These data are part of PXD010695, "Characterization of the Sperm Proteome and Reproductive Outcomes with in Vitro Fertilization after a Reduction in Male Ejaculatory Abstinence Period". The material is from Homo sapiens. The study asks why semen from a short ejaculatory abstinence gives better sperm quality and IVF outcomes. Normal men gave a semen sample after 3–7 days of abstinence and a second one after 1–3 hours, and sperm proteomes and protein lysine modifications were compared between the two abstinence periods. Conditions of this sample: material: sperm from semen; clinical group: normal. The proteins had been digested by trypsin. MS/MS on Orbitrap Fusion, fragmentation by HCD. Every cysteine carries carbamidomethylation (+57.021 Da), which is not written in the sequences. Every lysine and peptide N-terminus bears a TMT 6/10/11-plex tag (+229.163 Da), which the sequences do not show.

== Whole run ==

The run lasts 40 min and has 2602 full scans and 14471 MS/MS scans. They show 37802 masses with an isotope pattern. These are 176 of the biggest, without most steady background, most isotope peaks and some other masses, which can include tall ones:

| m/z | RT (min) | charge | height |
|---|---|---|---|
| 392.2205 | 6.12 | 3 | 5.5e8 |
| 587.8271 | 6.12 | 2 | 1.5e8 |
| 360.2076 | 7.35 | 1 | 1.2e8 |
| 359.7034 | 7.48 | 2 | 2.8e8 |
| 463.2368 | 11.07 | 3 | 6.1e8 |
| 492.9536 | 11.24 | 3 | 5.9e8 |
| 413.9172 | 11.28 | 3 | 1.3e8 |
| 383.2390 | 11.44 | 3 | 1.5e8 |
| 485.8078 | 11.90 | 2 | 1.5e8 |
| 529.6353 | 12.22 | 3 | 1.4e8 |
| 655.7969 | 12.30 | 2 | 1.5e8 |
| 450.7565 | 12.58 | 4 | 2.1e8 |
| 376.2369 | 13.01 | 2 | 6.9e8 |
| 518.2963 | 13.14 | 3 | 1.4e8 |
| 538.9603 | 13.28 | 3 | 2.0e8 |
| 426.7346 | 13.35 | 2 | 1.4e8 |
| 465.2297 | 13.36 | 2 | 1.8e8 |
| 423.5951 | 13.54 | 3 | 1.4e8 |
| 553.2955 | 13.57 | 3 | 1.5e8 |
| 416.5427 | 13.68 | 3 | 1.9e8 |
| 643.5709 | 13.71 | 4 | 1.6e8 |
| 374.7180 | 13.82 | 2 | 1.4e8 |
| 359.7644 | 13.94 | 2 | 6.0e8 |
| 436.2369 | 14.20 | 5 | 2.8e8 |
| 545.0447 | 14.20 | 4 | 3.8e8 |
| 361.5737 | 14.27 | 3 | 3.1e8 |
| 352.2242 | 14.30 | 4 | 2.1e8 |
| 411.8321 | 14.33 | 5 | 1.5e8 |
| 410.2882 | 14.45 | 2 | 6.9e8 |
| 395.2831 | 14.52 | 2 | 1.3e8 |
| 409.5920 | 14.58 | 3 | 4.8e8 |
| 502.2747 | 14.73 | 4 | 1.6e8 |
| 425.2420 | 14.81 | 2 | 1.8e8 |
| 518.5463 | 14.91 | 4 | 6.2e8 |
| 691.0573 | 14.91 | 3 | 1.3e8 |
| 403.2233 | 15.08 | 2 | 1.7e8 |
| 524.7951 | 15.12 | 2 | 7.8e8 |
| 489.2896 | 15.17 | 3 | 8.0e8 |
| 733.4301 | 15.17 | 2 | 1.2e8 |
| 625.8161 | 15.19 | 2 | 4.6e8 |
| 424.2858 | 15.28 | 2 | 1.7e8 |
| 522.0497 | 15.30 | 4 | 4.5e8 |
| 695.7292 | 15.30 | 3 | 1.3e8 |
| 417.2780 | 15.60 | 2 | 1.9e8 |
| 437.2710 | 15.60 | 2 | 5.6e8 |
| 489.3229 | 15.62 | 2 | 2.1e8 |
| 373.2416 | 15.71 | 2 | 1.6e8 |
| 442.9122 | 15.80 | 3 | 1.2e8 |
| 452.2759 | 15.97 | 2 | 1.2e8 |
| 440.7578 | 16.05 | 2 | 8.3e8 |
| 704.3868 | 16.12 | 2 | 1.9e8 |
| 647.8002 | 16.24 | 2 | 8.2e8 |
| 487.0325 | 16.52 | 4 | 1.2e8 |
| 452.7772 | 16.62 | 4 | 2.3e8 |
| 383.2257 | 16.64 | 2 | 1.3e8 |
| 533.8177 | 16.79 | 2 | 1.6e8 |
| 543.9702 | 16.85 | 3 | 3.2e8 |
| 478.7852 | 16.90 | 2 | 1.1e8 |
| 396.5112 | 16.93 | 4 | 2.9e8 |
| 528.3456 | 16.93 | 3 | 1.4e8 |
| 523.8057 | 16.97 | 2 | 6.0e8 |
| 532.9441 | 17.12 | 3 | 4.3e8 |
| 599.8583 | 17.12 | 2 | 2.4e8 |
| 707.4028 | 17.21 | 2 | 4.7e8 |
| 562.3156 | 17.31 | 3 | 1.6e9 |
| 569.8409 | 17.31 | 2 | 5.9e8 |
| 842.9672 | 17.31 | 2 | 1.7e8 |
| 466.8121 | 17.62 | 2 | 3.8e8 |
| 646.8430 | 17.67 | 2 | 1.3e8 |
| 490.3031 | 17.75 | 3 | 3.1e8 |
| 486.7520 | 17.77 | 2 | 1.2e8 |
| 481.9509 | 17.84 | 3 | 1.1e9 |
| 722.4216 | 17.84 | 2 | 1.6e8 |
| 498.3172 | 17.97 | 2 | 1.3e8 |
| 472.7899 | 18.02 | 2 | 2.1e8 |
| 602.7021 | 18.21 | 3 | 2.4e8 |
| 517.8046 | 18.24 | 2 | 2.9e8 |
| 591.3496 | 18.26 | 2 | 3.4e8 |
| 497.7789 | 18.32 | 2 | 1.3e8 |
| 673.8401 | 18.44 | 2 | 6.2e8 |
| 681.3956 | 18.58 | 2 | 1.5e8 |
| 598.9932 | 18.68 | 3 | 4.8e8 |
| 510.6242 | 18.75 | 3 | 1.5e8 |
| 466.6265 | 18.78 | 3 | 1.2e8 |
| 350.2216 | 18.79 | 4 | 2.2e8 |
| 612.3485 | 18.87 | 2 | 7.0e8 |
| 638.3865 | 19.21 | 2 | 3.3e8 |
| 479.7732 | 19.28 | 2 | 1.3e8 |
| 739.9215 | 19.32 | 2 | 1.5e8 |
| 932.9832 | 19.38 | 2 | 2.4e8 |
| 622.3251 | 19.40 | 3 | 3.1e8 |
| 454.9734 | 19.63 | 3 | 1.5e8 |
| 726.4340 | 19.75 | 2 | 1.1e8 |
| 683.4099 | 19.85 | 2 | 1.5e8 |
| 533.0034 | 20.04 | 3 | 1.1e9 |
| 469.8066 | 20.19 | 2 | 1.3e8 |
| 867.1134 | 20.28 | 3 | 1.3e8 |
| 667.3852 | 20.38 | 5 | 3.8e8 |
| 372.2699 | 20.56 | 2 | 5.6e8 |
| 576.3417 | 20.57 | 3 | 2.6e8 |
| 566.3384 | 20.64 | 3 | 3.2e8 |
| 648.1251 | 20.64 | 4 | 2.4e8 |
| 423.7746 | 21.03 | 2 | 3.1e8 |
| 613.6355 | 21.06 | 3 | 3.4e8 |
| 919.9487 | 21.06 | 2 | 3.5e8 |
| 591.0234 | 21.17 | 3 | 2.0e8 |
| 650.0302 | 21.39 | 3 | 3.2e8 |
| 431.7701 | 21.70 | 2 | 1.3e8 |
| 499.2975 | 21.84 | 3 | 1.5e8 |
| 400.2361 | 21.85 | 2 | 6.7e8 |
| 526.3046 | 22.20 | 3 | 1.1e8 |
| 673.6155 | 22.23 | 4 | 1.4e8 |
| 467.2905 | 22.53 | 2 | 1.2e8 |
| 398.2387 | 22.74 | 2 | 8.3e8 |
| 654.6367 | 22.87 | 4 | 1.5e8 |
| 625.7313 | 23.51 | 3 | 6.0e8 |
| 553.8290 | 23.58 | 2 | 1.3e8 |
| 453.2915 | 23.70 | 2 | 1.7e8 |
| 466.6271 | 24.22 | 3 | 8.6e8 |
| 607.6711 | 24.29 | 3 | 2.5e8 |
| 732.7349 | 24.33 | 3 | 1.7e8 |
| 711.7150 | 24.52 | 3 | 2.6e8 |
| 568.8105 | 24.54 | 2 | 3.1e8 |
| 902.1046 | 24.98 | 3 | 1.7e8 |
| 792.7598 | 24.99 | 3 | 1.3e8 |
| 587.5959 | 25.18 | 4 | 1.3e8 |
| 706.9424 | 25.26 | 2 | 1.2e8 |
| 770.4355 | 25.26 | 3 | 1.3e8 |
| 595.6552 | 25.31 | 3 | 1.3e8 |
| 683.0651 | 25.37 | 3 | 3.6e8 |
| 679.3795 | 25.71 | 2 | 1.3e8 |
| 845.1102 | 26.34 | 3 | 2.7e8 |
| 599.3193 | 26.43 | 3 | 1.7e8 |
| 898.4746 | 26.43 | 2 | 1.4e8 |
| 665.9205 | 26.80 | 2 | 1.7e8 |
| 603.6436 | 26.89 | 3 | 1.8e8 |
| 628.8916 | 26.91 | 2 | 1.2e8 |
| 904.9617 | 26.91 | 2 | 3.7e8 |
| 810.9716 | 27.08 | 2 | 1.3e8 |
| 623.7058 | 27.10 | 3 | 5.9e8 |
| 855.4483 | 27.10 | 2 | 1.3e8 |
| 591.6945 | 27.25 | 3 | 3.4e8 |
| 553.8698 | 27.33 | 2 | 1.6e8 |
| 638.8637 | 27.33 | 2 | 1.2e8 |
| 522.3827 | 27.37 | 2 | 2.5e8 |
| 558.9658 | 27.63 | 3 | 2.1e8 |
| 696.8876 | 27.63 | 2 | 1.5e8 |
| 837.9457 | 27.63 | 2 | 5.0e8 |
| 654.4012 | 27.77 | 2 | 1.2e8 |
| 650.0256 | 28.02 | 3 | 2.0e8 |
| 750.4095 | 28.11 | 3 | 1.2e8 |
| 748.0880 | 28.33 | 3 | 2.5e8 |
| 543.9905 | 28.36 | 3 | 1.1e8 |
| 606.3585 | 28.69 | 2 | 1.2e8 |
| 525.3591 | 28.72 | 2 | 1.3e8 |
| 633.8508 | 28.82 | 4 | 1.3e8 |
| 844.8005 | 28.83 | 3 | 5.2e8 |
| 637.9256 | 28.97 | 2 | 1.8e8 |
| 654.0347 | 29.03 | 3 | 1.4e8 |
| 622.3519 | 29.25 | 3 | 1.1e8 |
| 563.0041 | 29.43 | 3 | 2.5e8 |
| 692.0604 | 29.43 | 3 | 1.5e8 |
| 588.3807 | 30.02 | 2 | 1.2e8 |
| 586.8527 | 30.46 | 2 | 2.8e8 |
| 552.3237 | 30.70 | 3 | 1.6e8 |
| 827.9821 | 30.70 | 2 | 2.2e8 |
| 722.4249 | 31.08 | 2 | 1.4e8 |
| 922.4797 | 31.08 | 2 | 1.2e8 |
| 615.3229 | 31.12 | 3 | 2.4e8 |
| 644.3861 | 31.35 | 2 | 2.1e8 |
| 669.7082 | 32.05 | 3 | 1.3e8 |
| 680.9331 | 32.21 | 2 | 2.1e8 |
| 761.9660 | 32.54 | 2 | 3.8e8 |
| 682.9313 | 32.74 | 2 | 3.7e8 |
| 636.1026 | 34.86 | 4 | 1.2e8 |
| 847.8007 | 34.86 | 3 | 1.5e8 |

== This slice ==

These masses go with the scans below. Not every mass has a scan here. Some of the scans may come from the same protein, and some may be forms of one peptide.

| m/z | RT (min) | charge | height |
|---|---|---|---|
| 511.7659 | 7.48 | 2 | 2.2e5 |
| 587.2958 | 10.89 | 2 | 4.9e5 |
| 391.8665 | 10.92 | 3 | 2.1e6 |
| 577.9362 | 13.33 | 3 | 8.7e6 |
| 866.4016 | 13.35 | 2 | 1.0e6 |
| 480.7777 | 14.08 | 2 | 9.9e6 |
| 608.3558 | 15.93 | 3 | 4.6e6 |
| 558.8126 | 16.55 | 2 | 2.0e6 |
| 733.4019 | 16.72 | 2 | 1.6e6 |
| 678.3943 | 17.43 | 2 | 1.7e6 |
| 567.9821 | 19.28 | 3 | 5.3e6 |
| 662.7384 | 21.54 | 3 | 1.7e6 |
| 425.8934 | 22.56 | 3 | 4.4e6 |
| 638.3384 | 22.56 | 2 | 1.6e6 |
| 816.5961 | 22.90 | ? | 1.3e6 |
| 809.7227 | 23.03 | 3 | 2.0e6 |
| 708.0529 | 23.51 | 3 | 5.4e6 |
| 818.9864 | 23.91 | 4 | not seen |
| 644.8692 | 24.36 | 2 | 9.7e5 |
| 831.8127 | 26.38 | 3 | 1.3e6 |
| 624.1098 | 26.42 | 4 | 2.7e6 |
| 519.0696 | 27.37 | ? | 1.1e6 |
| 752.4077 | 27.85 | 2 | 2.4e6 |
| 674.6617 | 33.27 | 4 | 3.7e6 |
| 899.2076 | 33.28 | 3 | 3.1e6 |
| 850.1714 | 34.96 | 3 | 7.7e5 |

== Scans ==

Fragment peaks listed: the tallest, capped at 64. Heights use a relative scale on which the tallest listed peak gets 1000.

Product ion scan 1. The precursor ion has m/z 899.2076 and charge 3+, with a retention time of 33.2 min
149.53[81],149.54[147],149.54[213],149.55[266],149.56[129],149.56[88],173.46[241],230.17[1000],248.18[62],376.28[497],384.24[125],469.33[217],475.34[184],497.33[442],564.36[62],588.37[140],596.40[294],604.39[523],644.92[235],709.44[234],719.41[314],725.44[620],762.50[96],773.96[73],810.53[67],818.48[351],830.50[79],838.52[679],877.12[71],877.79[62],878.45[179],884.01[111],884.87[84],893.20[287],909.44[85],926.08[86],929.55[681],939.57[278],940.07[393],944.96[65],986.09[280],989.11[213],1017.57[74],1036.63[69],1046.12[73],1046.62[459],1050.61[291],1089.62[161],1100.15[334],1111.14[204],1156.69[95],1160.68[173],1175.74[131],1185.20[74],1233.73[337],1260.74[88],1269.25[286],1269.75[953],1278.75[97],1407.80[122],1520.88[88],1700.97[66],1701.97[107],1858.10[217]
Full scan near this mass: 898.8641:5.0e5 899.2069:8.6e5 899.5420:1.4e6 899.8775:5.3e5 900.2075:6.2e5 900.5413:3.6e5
Fragment ions:
y1 +K	376.28
y2 +V	475.34
y3 +E	604.39
y4 +D	719.41
y5 +V	818.48
y6 +K	1175.74
y6^2	588.37
y7^2 +L	644.92
y8^2 +E	709.44
y9^2 +E	773.96
y10^2 +L	830.50
y12 +PT	1858.10
y12^2	929.55
y13^2 +L	986.09
y14^2 +E	1050.61
y15^2 +V	1100.15
y16^2 +I	1156.69
y17^2 +G	1185.20
b2 +PG	384.24
b3 +I	497.33
b4 +V	596.40
b5 +E	725.44
b6 +L	838.52
b8 +PT	1036.63
b10 +LE	1278.75
b11 +E	1407.80
b12 +L	1520.88
b13^2 +K	939.57
b14^2 +V	989.11
b15^2 +D	1046.62
b16^2 +E	1111.14
b17^2 +V	1160.68
b10-H2O	1260.74
a3	469.33
a6	810.53
p-H2O^3	893.20
tag ion	230.17
b13^2 13C	940.07
Peptide candidates:
* PGIVELPTLEELKVDEVK (99%)
Source protein: NADH dehydrogenase [ubiquinone] 1 alpha subcomplex subunit 8 (NDUFA8, P51970)

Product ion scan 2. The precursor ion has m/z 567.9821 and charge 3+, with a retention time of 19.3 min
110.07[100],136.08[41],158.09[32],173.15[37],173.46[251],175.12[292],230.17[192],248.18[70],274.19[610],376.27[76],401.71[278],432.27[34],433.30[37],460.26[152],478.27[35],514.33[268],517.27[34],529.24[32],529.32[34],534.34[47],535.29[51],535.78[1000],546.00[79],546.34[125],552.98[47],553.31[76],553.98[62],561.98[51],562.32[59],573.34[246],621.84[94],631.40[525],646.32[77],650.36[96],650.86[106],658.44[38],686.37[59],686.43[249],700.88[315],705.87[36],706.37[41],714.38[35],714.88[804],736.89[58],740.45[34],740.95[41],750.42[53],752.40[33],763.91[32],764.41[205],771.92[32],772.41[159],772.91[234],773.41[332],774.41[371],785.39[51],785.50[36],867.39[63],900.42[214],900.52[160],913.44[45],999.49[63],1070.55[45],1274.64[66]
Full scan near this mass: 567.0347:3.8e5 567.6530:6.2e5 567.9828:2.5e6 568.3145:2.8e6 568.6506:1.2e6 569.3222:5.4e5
Fragment ions:
y1 +R	175.12
y2 +V	274.19
y4 +NE	517.27
y5 +E	646.32
y6^2 +R	401.71
y10^2	621.84
y11^2 +E	686.37
b2 +TE	460.26
b3 +L	573.34
b4 +L	686.43
b5 +V	785.50
b6 +D	900.52
b9^2 +REN	650.36
b10^2 +E	714.88
b11^2 +V	764.41
y1-NH3	158.09
y6-NH3	785.39
y7-NH3	900.42
y8-NH3	999.49
b10-H2O^2	705.87
b10-NH3^2	706.37
a2	432.27
a4	658.44
p-H2O^3	561.98
int(RENE)	529.24
tag ion	230.17
p-H2O^3 13C	562.32
b9^2 13C	650.86
Peptide candidates:
* TELLVDRENEVR (99%)
Source protein: Ethanolamine kinase 2 (ETNK2, Q9NVF9)

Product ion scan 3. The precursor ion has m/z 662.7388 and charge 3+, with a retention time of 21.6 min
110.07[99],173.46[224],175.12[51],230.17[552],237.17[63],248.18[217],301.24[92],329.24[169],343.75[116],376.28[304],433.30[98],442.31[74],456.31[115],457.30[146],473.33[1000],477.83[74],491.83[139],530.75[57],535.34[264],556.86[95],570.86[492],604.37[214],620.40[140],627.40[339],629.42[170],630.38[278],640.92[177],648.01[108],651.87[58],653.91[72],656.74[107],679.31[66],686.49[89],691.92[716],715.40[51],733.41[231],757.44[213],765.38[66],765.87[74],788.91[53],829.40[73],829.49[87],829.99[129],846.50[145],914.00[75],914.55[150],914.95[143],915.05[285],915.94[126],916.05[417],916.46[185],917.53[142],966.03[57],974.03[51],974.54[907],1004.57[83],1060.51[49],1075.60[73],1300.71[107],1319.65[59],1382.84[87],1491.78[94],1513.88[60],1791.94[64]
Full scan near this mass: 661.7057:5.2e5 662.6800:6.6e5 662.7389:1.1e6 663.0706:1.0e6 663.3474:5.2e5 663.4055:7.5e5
Fragment ions:
y1 +K	376.28
y2 +P	473.33
y2^2	237.17
y3 +M	604.37
y4 +E	733.41
y5 +L	846.50
y6 +A	917.53
y7 +S	1004.57
y8 +A	1075.60
y10 +PQ	1300.71
y11^2 +K	829.49
b1 +V	329.24
b2 +K	686.49
b2^2	343.75
b4^2 +PQ	456.31
b5^2 +A	491.83
b6^2 +S	535.34
b7^2 +A	570.86
b8^2 +L	627.40
b9 +E	1382.84
b9^2	691.92
b10 +M	1513.88
b10^2	757.44
y4-H2O	715.40
a1	301.24
p-H2O^3	656.74
tag ion	230.17
y11^2 13C	829.99
Peptide candidates:
* VKPQASALEMPK (99%)
Source protein: Ethanolamine kinase 2 (ETNK2, Q9NVF9)

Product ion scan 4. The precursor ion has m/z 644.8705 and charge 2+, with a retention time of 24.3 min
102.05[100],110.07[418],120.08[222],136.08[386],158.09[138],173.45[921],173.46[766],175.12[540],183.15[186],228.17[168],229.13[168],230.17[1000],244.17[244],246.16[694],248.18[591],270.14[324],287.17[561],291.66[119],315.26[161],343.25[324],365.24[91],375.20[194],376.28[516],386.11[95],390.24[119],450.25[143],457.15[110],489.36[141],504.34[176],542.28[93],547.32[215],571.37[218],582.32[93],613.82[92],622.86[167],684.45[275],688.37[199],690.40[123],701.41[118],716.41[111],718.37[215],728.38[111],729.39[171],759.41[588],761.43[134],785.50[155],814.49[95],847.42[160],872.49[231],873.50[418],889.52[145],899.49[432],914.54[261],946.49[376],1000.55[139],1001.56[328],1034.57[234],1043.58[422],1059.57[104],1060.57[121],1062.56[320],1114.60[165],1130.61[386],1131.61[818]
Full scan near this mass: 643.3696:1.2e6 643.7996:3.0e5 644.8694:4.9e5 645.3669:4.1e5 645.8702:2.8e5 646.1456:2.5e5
Fragment ions:
y1 +R	175.12
y2 +A	246.16
y3 +E	375.20
y6 +LTE	718.37
y7 +E	847.42
y8 +V	946.49
b1 +L	343.25
b3 +VE	571.37
b4 +L	684.45
b5 +T	785.50
b6 +E	914.54
b7 +E	1043.58
y1-NH3	158.09
y2-NH3	229.13
a1	315.26
imm. E	102.05
tag ion	230.17
Peptide candidates:
* LVELTEEAR (99%)
Source protein: Selenocysteine insertion sequence-binding protein 2-like (SECISBP2L, Q93073)

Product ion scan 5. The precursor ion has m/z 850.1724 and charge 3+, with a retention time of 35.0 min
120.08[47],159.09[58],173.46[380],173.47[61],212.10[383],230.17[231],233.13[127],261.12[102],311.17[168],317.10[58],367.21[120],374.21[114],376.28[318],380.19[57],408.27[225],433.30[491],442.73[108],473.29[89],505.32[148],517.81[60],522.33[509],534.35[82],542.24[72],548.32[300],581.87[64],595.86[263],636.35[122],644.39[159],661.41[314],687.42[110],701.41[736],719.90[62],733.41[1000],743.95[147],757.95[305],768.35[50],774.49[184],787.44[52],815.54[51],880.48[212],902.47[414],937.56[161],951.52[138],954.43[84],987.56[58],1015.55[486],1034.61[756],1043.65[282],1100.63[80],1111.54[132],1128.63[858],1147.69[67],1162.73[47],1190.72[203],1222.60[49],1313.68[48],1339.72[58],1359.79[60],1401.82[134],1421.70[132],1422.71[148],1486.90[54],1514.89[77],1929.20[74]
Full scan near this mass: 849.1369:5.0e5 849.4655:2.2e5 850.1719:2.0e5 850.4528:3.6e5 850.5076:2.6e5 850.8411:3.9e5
Fragment ions:
y1 +K	376.28
y2 +G	433.30
y3 +D	548.32
y4 +L	661.41
y5 +L	774.49
y6 +Y	937.56
y7 +P	1034.61
y7^2	517.81
y8 +L	1147.69
b3 +KLD	815.54
b3^2	408.27
b5 +LD	1043.65
b5^2	522.33
b6 +F	1190.72
b6^2	595.86
b7^2 +P	644.39
b8 +N	1401.82
b8^2	701.41
b9 +L	1514.89
b9^2	757.95
a6	1162.73
a9	1486.90
int(PN)	212.10
int(PY-CO)	233.13
int(PY)	261.12
int(LPY)	374.21
imm. F	120.08
tag ion	230.17
Peptide candidates:
* KLDLDFPNLPYLLDGK (99%)
Source protein: Glutathione S-transferase Mu 3 (GSTM3, P21266)

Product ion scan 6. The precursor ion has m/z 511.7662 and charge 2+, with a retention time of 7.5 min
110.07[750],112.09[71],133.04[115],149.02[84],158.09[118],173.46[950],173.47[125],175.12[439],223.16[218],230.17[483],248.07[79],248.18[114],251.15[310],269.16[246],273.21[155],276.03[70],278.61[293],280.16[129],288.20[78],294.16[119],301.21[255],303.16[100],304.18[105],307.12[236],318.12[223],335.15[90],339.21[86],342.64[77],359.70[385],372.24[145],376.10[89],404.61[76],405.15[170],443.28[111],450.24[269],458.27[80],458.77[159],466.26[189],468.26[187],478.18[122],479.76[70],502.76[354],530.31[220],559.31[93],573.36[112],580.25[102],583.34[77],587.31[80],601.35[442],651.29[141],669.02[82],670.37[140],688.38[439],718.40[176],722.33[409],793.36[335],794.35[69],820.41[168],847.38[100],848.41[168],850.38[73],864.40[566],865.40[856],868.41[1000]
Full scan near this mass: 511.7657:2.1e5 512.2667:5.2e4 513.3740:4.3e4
Fragment ions:
y1 +R	175.12
y2 +C	335.15
y5 +SAS	580.25
y6 +A	651.29
y7 +A	722.33
b1 +A	301.21
b2 +A	372.24
b3 +A	443.28
b4 +S	530.31
b5 +A	601.35
b6 +S	688.38
b7 +C	848.41
y1-NH3	158.09
y2-NH3	318.12
y3-NH3	405.15
b5-H2O	583.34
b6-H2O	670.37
a1	273.21
a5	573.36
a7	820.41
p-H2O^2	502.76
imm. R-NH3	112.09
imm. C(cam)	133.04
tag ion	230.17
Peptide candidates:
* AAASASCR (99%)
Source protein: Ethanolamine kinase 2 (ETNK2, Q9NVF9)

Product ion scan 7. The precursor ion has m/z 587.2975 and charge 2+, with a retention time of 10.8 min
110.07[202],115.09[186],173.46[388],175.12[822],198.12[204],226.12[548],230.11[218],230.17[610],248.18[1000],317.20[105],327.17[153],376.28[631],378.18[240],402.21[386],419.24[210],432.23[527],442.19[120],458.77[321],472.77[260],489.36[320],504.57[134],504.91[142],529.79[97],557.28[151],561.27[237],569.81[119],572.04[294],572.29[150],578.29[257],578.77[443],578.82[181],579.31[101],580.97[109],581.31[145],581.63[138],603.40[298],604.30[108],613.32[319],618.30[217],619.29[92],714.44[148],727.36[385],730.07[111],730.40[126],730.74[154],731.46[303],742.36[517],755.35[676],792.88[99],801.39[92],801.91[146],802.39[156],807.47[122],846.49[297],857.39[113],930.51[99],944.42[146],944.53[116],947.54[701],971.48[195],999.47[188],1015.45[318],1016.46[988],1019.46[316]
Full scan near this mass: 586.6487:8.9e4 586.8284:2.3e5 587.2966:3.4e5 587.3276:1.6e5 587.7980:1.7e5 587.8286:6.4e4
Fragment ions:
y1 +R	175.12
y3 +PF	419.24
y5 +GH	613.32
y6 +E	742.36
y7 +D	857.39
b1 +S	317.20
b2 +D	432.23
b3 +E	561.27
b4 +G	618.30
b5 +H	755.35
b5^2	378.18
b7 +PF	999.47
y3-NH3	402.21
a5	727.36
a7	971.48
p-H2O^2	578.29
imm. H	110.07
tag ion	230.17
Peptide candidates:
* SDEGHPFR (99%)
Source protein: Reticulon-4 (RTN4, Q9NQC3)

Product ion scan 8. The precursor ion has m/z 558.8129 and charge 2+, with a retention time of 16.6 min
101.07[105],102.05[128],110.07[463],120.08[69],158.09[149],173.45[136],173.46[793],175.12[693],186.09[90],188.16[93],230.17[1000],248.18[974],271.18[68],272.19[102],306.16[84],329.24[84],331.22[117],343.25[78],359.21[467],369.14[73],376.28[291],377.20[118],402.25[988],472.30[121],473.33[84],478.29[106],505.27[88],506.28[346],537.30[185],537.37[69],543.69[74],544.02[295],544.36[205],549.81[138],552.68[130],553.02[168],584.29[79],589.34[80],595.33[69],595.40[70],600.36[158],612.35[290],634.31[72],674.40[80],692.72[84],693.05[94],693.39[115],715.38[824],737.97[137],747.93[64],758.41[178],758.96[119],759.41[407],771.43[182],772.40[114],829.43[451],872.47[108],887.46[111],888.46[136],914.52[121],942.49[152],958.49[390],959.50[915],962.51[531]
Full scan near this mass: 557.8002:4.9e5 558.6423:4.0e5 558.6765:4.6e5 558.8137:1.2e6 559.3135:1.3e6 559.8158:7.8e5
Fragment ions:
y1 +R	175.12
y4 +GGL	402.25
b1 +E	359.21
b2 +L	472.30
b3 +Q	600.36
b4 +D	715.38
b5 +G	772.40
b6 +G	829.43
y1-NH3	158.09
y2-NH3	271.18
a1	331.22
p-H2O^2	549.81
imm. Q	101.07
imm. E	102.05
tag ion	230.17
Peptide candidates:
* ELQDGGLR (99%)
Source protein: TBC1 domain family member 1 (TBC1D1, Q86TI0)

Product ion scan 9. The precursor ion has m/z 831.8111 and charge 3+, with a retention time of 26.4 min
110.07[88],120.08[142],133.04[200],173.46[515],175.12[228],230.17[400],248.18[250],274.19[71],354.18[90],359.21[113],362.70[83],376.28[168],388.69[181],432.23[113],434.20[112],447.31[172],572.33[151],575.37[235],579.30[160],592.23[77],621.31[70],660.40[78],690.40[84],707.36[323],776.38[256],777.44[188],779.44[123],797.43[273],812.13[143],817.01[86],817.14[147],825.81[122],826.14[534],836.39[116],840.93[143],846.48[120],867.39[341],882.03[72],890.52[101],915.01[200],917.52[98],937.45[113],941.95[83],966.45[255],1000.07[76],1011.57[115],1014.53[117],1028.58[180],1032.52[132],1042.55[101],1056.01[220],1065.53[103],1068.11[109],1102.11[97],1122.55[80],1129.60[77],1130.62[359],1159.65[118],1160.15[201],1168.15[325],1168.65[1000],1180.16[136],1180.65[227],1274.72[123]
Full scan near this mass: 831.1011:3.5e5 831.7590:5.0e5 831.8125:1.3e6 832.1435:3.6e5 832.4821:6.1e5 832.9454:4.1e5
Fragment ions:
y1 +R	175.12
y6	660.40
y10^2	817.01
y13^2 +MEE	1011.57
y14^2 +L	1068.11
b1 +E	359.21
b9^2	917.52
b14^2	1160.15
p-H2O^3	825.81
p-NH3^3	826.14
tag ion	230.17
Peptide candidates:
* ELMEEKKEEITGTLR (90%)
Source protein: Talin-1 (TLN1, Q9Y490)

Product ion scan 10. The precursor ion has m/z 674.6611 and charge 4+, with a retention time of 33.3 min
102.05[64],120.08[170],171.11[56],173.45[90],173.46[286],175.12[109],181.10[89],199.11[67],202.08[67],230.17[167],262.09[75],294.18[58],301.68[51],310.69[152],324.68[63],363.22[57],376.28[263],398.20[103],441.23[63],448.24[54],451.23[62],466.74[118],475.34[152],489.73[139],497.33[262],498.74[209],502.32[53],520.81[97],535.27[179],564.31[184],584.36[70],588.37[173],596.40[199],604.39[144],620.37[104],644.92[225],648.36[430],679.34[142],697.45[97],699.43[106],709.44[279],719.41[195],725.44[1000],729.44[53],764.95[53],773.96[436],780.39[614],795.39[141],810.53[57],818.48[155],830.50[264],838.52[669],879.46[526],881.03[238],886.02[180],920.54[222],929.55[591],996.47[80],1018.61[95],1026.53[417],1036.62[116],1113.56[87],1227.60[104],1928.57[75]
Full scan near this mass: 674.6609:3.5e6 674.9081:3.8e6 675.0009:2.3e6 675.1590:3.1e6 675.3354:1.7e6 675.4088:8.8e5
Same neutral mass as scan 1, in a different charge state and at about the same time. Shared peaks include that scan's y4, y5, y6^2, y7^2, y8^2, y9^2, y10^2 and y12^2.
Fragment ions:
y1 +K	376.28
y2 +V	475.34
y3 +E	604.39
y4 +D	719.41
y5 +V	818.48
y6^2 +K	588.37
y7^2 +L	644.92
y8^2 +E	709.44
y9^2 +E	773.96
y10^2 +L	830.50
y11^2 +T	881.03
y12^2 +P	929.55
b3 +PGI	497.33
b4 +V	596.40
b5 +E	725.44
b6 +L	838.52
b8 +PT	1036.62
y3-NH3^2	294.18
y9-H2O^2	764.95
y12-H2O^2	920.54
b8-H2O	1018.61
a5	697.45
a6	810.53
int(GI)	171.11
int(PT-H2O)	181.10
int(PT)	199.11
int(ELPT)	441.23
int(EELK)	729.44
imm. E	102.05
tag ion	230.17
Peptide candidates:
* PGIVELPTLEELKVDEVK (90%)
Source protein: NADH dehydrogenase [ubiquinone] 1 alpha subcomplex subunit 8 (NDUFA8, P51970)
Apparently also in the isolation window: AM[Oxidation]SIM[Oxidation]NSFVTDIFER (3+, m/z 674.67): y1 175.12, b2 448.24, y3 451.23, b3 535.27, y4 564.31, b4 648.36, y5 679.34, y6 780.39, b5 795.39, y7 879.46, b7 996.47, y8 1026.53, y9 1113.56, y10 1227.60

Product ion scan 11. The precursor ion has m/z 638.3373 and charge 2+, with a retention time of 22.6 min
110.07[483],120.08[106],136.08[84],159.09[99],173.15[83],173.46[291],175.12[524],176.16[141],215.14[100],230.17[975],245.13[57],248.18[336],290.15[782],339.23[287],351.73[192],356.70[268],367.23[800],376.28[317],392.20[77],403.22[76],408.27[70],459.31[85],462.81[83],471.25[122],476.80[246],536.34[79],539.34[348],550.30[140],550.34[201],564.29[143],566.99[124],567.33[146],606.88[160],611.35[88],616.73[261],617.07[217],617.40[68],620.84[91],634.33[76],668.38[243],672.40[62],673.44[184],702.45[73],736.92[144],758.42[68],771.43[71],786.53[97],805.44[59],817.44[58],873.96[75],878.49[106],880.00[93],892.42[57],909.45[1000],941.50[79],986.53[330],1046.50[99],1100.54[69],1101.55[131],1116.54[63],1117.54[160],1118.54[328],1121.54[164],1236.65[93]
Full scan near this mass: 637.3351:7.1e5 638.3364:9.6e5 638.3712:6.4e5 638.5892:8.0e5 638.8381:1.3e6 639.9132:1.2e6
Fragment ions:
y1 +R	175.12
y2 +D	290.15
y7	909.45
b1 +H	367.23
b3 +PF	611.35
b4 +F	758.42
b6 +LD	986.53
b7 +D	1101.55
y7-NH3	892.42
a1	339.23
int(PFF)	392.20
imm. H	110.07
imm. F	120.08
tag ion	230.17
Peptide candidates:
* HPFFLDDR (98%)
Source protein: Acid ceramidase (ASAH1, Q13510)

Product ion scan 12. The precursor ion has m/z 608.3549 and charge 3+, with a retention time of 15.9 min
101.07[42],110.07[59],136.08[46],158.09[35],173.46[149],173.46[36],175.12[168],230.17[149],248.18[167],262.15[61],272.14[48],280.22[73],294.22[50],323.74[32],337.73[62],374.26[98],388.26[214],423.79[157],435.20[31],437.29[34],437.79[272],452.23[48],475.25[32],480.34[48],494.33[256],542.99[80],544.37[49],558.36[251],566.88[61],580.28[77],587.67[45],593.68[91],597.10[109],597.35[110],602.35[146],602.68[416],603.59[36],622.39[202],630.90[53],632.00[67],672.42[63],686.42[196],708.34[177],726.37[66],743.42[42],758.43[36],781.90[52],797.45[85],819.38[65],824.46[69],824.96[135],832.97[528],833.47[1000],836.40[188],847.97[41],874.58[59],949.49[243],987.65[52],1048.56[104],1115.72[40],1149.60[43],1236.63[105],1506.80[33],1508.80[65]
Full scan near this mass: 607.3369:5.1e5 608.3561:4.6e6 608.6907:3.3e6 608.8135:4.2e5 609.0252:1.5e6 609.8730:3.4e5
Fragment ions:
y1 +R	175.12
y3 +YN	452.23
y4 +Q	580.28
y5 +Q	708.34
y6 +Q	836.40
y7 +L	949.49
y8 +V	1048.56
y9 +T	1149.60
y10 +S	1236.63
b1^2 +K	294.22
b2^2 +S	337.73
b3^2 +T	388.26
b4 +V	874.58
b4^2	437.79
b5 +L	987.65
b5^2	494.33
b6 +Q	1115.72
b6^2	558.36
b7^2 +Q	622.39
b8^2 +Q	686.42
y1-NH3	158.09
y2-NH3	272.14
y3-NH3	435.20
y6-NH3	819.38
p-H2O^3	602.35
p-NH3^3	602.68
imm. Q	101.07
imm. Y	136.08
tag ion	230.17
Peptide candidates:
* KSTVLQQQYNR (99%)
Source protein: Talin-1 (TLN1, Q9Y490)

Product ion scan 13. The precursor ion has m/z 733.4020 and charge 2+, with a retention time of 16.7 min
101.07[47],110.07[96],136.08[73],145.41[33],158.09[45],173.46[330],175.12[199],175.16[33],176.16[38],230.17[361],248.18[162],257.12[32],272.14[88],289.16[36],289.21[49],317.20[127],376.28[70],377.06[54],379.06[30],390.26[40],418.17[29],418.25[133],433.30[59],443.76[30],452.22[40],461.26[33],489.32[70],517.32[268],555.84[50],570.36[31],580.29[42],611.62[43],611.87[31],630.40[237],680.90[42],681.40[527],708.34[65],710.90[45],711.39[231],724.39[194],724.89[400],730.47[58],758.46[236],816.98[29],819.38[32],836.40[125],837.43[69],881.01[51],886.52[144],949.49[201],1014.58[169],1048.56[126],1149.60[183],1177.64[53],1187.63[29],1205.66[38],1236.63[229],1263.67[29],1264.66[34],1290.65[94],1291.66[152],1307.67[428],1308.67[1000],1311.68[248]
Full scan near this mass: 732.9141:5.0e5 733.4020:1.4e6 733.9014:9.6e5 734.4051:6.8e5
Against scan 12, the neutral mass is about 357.25 Da lighter. Shared peaks include that scan's y1, y3, y4, y5, y6, y7, y8 and y9. Moved by the same mass: scan 12's b4 to 517.32 (b3 here), b5 to 630.40 (b4 here), b6 to 758.46 (b5 here).
Fragment ions:
y1 +R	175.12
y2 +N	289.16
y3 +Y	452.22
y4 +Q	580.29
y5 +Q	708.34
y6 +Q	836.40
y7 +L	949.49
y8 +V	1048.56
y9 +T	1149.60
b1 +S	317.20
b2 +T	418.25
b3 +V	517.32
b4 +L	630.40
b5 +Q	758.46
b6 +Q	886.52
b7 +Q	1014.58
b8 +Y	1177.64
y1-NH3	158.09
y2-NH3	272.14
y6-NH3	819.38
a1	289.21
a2	390.26
a3	489.32
a5	730.47
p-H2O^2	724.39
p-NH3^2	724.89
int(QQ)	257.12
imm. Q	101.07
imm. Y	136.08
tag ion	230.17
Peptide candidates:
* STVLQQQYNR (99%)
Source protein: Talin-1 (TLN1, Q9Y490)

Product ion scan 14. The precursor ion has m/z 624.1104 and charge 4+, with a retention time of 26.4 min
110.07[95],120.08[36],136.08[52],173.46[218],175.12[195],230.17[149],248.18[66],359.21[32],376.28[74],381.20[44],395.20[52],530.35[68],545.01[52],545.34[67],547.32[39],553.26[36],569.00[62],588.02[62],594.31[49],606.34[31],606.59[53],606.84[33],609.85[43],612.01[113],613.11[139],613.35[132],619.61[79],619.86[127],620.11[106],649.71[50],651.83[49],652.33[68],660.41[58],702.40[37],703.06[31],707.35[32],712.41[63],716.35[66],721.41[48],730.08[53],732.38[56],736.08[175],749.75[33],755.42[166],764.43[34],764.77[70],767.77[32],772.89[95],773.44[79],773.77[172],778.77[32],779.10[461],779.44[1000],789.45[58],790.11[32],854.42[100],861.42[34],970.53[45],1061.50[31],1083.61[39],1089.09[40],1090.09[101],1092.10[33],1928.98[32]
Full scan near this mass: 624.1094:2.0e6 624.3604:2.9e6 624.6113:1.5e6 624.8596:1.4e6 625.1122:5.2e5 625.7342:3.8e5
The same neutral mass as scan 9, in a different charge state and at about the same time. Recurring here: scan 9's b1, y1 and y6.
Fragment ions:
y1 +R	175.12
y5	547.32
y6 +I	660.41
y7 +E	789.45
y10^3 +KKE	545.01
y11^3 +E	588.02
y14^3 +LME	712.41
b1 +E	359.21
b4 +LME	732.38
b5 +E	861.42
b6^2 +K	609.85
b8^3 +KE	569.00
b9^3 +E	612.01
b10^3 +I	649.71
b12^3 +TG	702.40
b13^3 +T	736.08
b14^3 +L	773.77
p-H2O^4	619.61
p-NH3^4	619.86
tag ion	230.17
y10^3 13C	545.34
p-NH3^4 13C	620.11
Peptide candidates:
* ELMEEKKEEITGTLR (99%)
Source protein: Talin-1 (TLN1, Q9Y490)

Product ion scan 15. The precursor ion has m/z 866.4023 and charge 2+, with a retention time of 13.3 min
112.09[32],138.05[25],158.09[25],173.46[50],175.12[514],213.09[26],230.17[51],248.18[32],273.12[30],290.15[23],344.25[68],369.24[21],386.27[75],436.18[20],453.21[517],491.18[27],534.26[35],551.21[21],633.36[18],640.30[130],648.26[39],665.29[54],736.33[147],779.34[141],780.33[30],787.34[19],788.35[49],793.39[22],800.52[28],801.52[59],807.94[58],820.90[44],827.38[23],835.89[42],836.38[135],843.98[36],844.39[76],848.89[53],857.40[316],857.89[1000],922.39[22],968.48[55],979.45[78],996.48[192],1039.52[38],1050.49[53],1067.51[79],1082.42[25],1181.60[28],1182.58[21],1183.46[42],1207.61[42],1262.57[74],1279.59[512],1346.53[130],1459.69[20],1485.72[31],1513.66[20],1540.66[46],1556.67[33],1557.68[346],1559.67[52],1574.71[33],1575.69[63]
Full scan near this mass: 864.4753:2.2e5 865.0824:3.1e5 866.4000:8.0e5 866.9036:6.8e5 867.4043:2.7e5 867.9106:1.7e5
Fragment ions:
y1 +R	175.12
y2 +D	290.15
y3 +Y	453.21
y5 +PD	665.29
y6 +A	736.33
y8 +GE	922.39
y9 +C	1082.42
y10 +T	1183.46
y11 +Y	1346.53
b1 +R	386.27
b6	996.48
b7 +A	1067.51
b7^2	534.26
b9 +PD	1279.59
b9^2	640.30
b11 +YD	1557.68
b11^2	779.34
y1-NH3	158.09
y2-NH3	273.12
y3-NH3	436.18
y4-NH3	551.21
y5-NH3	648.26
b3-NH3	633.36
b4-NH3	793.39
b6-NH3	979.45
b7-NH3	1050.49
b9-NH3	1262.57
b11-NH3	1540.66
a6	968.48
a7	1039.52
p-H2O^2	857.40
p-NH3^2	857.89
int(PD)	213.09
int(PDYD)	491.18
imm. R-NH3	112.09
tag ion	230.17
Peptide candidates:
* RYTCGEAPDYDR (99%)
Source protein: Glutathione S-transferase Mu 3 (GSTM3, P21266)

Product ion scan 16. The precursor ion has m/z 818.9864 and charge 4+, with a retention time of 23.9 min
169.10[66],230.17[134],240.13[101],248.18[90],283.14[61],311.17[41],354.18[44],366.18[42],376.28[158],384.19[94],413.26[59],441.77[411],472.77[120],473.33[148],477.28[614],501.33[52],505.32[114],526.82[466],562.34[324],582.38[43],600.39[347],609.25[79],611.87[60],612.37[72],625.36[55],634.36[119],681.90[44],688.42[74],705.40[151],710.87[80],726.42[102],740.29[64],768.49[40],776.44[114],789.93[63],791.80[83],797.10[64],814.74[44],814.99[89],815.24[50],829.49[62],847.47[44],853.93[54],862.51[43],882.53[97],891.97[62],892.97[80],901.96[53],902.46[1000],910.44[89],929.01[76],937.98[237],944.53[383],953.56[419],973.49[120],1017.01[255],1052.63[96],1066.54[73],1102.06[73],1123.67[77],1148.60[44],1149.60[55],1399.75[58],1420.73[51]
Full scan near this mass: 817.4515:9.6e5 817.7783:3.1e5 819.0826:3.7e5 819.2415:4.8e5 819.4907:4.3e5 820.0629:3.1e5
Fragment ions:
y1 +K	376.28
y2 +P	473.33
y4 +SQ	688.42
b6^2	625.36
b7^2 +I	681.90
b9^2 +TD	789.93
b12^3 +LKQ	726.42
b14^3 +PV	791.80
b15^3 +L	829.49
b16^3 +V	862.51
p-NH3^4	814.74
tag ion	230.17
p-NH3^4 13C	814.99
p-NH3^4 13C2	815.24
Peptide candidates:
* KQYNQEITDLKQPVLVSQPK (90%)
Source protein: Piwi-like protein 1 (PIWIL1, Q96J94)

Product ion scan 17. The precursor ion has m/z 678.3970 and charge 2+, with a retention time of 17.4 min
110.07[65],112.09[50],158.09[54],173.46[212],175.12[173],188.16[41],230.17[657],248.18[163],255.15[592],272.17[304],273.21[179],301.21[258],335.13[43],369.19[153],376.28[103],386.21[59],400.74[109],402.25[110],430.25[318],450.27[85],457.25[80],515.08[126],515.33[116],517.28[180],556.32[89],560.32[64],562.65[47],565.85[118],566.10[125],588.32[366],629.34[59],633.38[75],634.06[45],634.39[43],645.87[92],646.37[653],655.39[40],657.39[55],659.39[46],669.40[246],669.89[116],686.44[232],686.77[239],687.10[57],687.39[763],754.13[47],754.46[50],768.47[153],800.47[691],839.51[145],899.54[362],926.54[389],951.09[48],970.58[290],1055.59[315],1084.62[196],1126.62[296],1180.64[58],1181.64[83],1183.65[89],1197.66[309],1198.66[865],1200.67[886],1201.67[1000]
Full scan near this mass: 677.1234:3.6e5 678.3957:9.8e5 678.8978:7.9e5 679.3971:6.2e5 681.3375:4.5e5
Fragment ions:
y1 +R	175.12
y2 +P	272.17
y3 +N	386.21
y4 +A	457.25
y5 +V	556.32
y6 +I	669.40
y7 +V	768.47
y8 +A	839.51
y9 +S	926.54
y10 +E	1055.59
b1 +A	301.21
b2 +E	430.25
b3 +S	517.28
b4 +A	588.32
b5 +V	687.39
b6 +I	800.47
b7 +V	899.54
b8 +A	970.58
b9 +N	1084.62
y1-NH3	158.09
y2-NH3	255.15
y3-NH3	369.19
a1	273.21
a2	402.25
a4	560.32
a5	659.39
imm. R-NH3	112.09
tag ion	230.17
Peptide candidates:
* AESAVIVANPR (99%)
Source protein: Reticulon-4 (RTN4, Q9NQC3)

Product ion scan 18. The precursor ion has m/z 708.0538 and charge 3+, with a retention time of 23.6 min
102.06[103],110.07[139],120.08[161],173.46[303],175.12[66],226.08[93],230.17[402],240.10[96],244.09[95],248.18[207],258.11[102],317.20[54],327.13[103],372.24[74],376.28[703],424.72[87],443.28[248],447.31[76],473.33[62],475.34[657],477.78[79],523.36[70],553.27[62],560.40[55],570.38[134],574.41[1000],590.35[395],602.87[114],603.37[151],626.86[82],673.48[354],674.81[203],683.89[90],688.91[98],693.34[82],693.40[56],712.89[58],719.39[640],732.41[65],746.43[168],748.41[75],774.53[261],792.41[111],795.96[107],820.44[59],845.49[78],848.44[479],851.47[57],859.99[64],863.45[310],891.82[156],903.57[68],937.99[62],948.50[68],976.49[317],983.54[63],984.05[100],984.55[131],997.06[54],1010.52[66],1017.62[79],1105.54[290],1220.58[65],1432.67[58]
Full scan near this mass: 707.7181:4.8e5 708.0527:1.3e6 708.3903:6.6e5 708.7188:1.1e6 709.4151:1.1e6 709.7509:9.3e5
Fragment ions:
y1 +K	376.28
y2 +V	475.34
y3 +V	574.41
y4 +V	673.48
y5 +T	774.53
y6 +E	903.57
y7 +N	1017.62
b2 +AA	372.24
b3 +A	443.28
b4 +F	590.35
b5 +E	719.39
b6 +E	848.44
b7 +Q	976.49
b8 +E	1105.54
a6	820.44
a7	948.50
int(EN-H2O)	226.08
int(EQ-H2O)	240.10
int(EN)	244.09
int(EQ)	258.11
imm. E	102.06
imm. F	120.08
tag ion	230.17
Peptide candidates:
* AAAFEEQENETVVVK (99%)
Source protein: Talin-1 (TLN1, Q9Y490)

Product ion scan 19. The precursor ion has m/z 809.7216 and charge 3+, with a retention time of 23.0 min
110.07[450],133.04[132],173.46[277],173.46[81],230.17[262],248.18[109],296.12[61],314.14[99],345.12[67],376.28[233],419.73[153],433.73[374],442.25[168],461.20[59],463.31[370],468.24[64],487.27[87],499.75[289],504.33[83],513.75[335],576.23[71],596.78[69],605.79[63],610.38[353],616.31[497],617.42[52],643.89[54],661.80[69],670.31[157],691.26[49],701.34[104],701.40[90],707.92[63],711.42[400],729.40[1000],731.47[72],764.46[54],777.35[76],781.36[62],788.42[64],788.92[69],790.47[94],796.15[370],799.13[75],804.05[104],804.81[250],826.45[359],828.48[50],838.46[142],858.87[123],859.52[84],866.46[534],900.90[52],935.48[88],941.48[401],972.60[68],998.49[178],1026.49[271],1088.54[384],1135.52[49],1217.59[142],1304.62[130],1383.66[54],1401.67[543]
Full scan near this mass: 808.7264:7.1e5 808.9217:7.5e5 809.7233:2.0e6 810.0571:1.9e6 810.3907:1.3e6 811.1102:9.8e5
Fragment ions:
y1 +K	376.28
y2 +S	463.31
y3 +F	610.38
y4 +T	711.42
y5 +D	826.45
y6 +D	941.48
y7 +F	1088.54
y8 +E	1217.59
y9 +S	1304.62
y10 +P	1401.67
y10^2	701.34
y11^2 +C	781.36
b2 +QE	487.27
b3 +E	616.31
b4 +L	729.40
b5 +H	866.46
b5^2	433.73
b6 +C	1026.49
b6^2	513.75
b8^2 +PS	605.79
b9^2 +E	670.31
b12^2 +FDD	858.87
y10-H2O	1383.66
b8-H2O^2	596.78
b9-NH3^2	661.80
a4	701.40
a5	838.46
a6	998.49
p-NH3^3	804.05
int(PSE-H2O)	296.12
int(PSE)	314.14
int(CPS)	345.12
int(PSEF)	461.20
int(PSEFD)	576.23
int(PSEFDD)	691.26
imm. H	110.07
imm. C(cam)	133.04
tag ion	230.17
Peptide candidates:
* QEELHCPSEFDDTFSK (99%)
Source protein: TBC1 domain family member 1 (TBC1D1, Q86TI0)

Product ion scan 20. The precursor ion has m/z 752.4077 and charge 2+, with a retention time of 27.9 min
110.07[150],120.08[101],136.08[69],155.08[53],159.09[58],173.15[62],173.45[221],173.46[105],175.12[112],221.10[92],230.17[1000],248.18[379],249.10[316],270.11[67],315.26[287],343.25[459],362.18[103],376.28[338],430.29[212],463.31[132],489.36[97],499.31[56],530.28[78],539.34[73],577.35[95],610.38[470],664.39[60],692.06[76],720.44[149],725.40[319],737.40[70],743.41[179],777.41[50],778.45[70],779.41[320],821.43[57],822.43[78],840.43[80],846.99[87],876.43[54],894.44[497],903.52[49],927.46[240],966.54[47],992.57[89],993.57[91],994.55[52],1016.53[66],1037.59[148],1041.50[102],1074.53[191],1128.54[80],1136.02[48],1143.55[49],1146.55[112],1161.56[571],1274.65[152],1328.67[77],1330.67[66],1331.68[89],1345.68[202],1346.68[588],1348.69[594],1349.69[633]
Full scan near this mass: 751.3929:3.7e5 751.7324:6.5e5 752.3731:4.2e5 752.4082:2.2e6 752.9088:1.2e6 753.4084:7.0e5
Fragment ions:
y1 +K	376.28
y2 +S	463.31
y3 +F	610.38
y4 +D	725.40
y5 +D	840.43
y6 +S	927.46
y7 +F	1074.53
y8 +S	1161.56
b1 +I	343.25
b2 +S	430.29
b3 +F	577.35
b4 +S	664.39
b5 +D	779.41
b6 +D	894.44
b8 +FS	1128.54
y5-H2O	822.43
y8-H2O	1143.55
b6-H2O	876.43
a1	315.26
p-H2O^2	743.41
imm. F	120.08
tag ion	230.17
Peptide candidates:
* ISFSDDFSK (99%)
Source protein: Reticulon-4 (RTN4, Q9NQC3)

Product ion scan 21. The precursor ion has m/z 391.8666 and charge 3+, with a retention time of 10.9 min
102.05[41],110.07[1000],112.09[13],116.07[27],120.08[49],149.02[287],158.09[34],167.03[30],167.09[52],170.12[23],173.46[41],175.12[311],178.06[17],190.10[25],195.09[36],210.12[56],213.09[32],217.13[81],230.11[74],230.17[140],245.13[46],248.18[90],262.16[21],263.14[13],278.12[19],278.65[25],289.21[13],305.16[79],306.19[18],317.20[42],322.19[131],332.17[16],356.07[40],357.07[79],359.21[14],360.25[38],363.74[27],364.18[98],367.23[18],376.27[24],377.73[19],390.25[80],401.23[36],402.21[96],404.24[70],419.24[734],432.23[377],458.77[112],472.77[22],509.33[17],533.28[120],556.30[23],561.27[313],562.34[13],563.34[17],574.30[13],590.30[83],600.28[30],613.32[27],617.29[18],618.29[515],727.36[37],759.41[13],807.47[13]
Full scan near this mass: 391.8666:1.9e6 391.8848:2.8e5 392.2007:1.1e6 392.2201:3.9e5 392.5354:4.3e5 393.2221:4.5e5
The same neutral mass as scan 7, in a different charge state and at about the same time. The peaks in common include scan 7's b1, b2, b3, b4, y1, y3 and y5.
Fragment ions:
y1 +R	175.12
y2 +F	322.19
y3 +P	419.24
y3^2	210.12
y4 +H	556.30
y4^2	278.65
y5 +G	613.32
b1 +S	317.20
b2 +D	432.23
b3 +E	561.27
b4 +G	618.29
y1-NH3	158.09
y2-NH3	305.16
y3-H2O	401.23
y3-NH3	402.21
b4-H2O	600.28
a1	289.21
a3	533.28
a4	590.30
int(GH-CO)	167.09
int(GH)	195.09
int(PF-CO)	217.13
int(PF)	245.13
imm. E	102.05
imm. H	110.07
imm. R-NH3	112.09
imm. F	120.08
tag ion	230.17
Peptide candidates:
* SDEGHPFR (99%)
Source protein: Reticulon-4 (RTN4, Q9NQC3)

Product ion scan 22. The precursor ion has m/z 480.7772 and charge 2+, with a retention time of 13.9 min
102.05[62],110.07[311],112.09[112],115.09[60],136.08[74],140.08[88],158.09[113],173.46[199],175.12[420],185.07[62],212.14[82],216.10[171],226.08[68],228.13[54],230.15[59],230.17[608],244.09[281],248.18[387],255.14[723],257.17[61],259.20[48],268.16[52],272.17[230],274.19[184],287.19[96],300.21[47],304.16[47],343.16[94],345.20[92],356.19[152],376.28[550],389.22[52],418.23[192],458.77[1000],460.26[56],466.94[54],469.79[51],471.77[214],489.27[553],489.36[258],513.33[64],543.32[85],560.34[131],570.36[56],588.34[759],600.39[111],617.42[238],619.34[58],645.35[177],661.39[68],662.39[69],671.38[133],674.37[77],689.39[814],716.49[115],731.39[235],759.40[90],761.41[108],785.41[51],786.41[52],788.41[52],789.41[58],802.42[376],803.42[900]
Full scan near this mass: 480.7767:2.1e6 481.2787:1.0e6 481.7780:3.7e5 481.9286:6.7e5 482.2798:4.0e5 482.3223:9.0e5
Fragment ions:
y1 +R	175.12
y2 +P	272.17
y5 +AVT	543.32
y6 +M	674.37
b1 +G	287.19
b2 +M	418.23
b3 +A	489.27
b4 +V	588.34
b5 +T	689.39
y1-NH3	158.09
y2-NH3	255.14
y3-NH3	356.19
y4-NH3^2	228.13
b5-H2O	671.38
a1	259.20
a4	560.34
a5	661.39
p-H2O^2	471.77
imm. R-NH3	112.09
tag ion	230.17
Peptide candidates:
* GMAVTPR (99%)
Source protein: Ethanolamine kinase 2 (ETNK2, Q9NVF9)

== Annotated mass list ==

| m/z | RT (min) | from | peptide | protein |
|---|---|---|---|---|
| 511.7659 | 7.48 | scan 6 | AAASASCR | ETNK2 |
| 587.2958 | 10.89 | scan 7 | SDEGHPFR | RTN4 |
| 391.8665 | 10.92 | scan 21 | SDEGHPFR | RTN4 |
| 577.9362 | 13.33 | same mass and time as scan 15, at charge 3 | RYTCGEAPDYDR | GSTM3 |
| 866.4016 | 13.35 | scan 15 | RYTCGEAPDYDR | GSTM3 |
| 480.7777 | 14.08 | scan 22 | GMAVTPR | ETNK2 |
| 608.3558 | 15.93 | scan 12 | KSTVLQQQYNR | TLN1 |
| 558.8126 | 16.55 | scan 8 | ELQDGGLR | TBC1D1 |
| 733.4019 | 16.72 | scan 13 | STVLQQQYNR | TLN1 |
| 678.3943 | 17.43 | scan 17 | AESAVIVANPR | RTN4 |
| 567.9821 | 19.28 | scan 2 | TELLVDRENEVR | ETNK2 |
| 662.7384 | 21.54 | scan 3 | VKPQASALEMPK | ETNK2 |
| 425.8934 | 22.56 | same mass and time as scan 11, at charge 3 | HPFFLDDR | ASAH1 |
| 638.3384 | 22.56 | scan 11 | HPFFLDDR | ASAH1 |
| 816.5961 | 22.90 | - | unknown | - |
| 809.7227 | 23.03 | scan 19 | QEELHCPSEFDDTFSK | TBC1D1 |
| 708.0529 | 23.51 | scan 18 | AAAFEEQENETVVVK | TLN1 |
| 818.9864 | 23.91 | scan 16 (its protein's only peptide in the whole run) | KQYNQEITDLKQPVLVSQPK | PIWIL1 (rests on one peptide) |
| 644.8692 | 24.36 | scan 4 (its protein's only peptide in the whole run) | LVELTEEAR | SECISBP2L (rests on one peptide) |
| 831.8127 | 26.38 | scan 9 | ELMEEKKEEITGTLR | TLN1 |
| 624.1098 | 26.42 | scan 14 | ELMEEKKEEITGTLR | TLN1 |
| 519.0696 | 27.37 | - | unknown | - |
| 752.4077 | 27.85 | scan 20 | ISFSDDFSK | RTN4 |
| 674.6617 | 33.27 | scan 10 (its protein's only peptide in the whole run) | PGIVELPTLEELKVDEVK | NDUFA8 (rests on one peptide) |
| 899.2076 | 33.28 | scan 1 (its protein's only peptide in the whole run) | PGIVELPTLEELKVDEVK | NDUFA8 (rests on one peptide) |
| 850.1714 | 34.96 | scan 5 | KLDLDFPNLPYLLDGK | GSTM3 |

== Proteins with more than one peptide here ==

- Scans 2, 3, 6 and 22: 4 peptides of Ethanolamine kinase 2 (ETNK2, Q9NVF9). These scans cover residues 33-40, 118-129, 318-324 and 375-386 of its 386 residues.
- Scans 5 and 15: 2 peptides of Glutathione S-transferase Mu 3 (GSTM3, P21266). These scans cover residues 36-47 and 56-71 of its 225 residues.
- Scans 7, 17, 20 and 21: 3 peptides of Reticulon-4 (RTN4, Q9NQC3). These scans cover residues 310-320, 932-940 and 1067-1074 of its 1192 residues.
- Scans 8 and 19: 2 peptides of TBC1 domain family member 1 (TBC1D1, Q86TI0). These scans cover residues 156-171 and 249-256 of its 1168 residues.
- Scans 9, 12, 13, 14 and 18: 4 peptides of Talin-1 (TLN1, Q9Y490). These scans cover residues 132-146, 428-438 and 2477-2491 of its 2541 residues.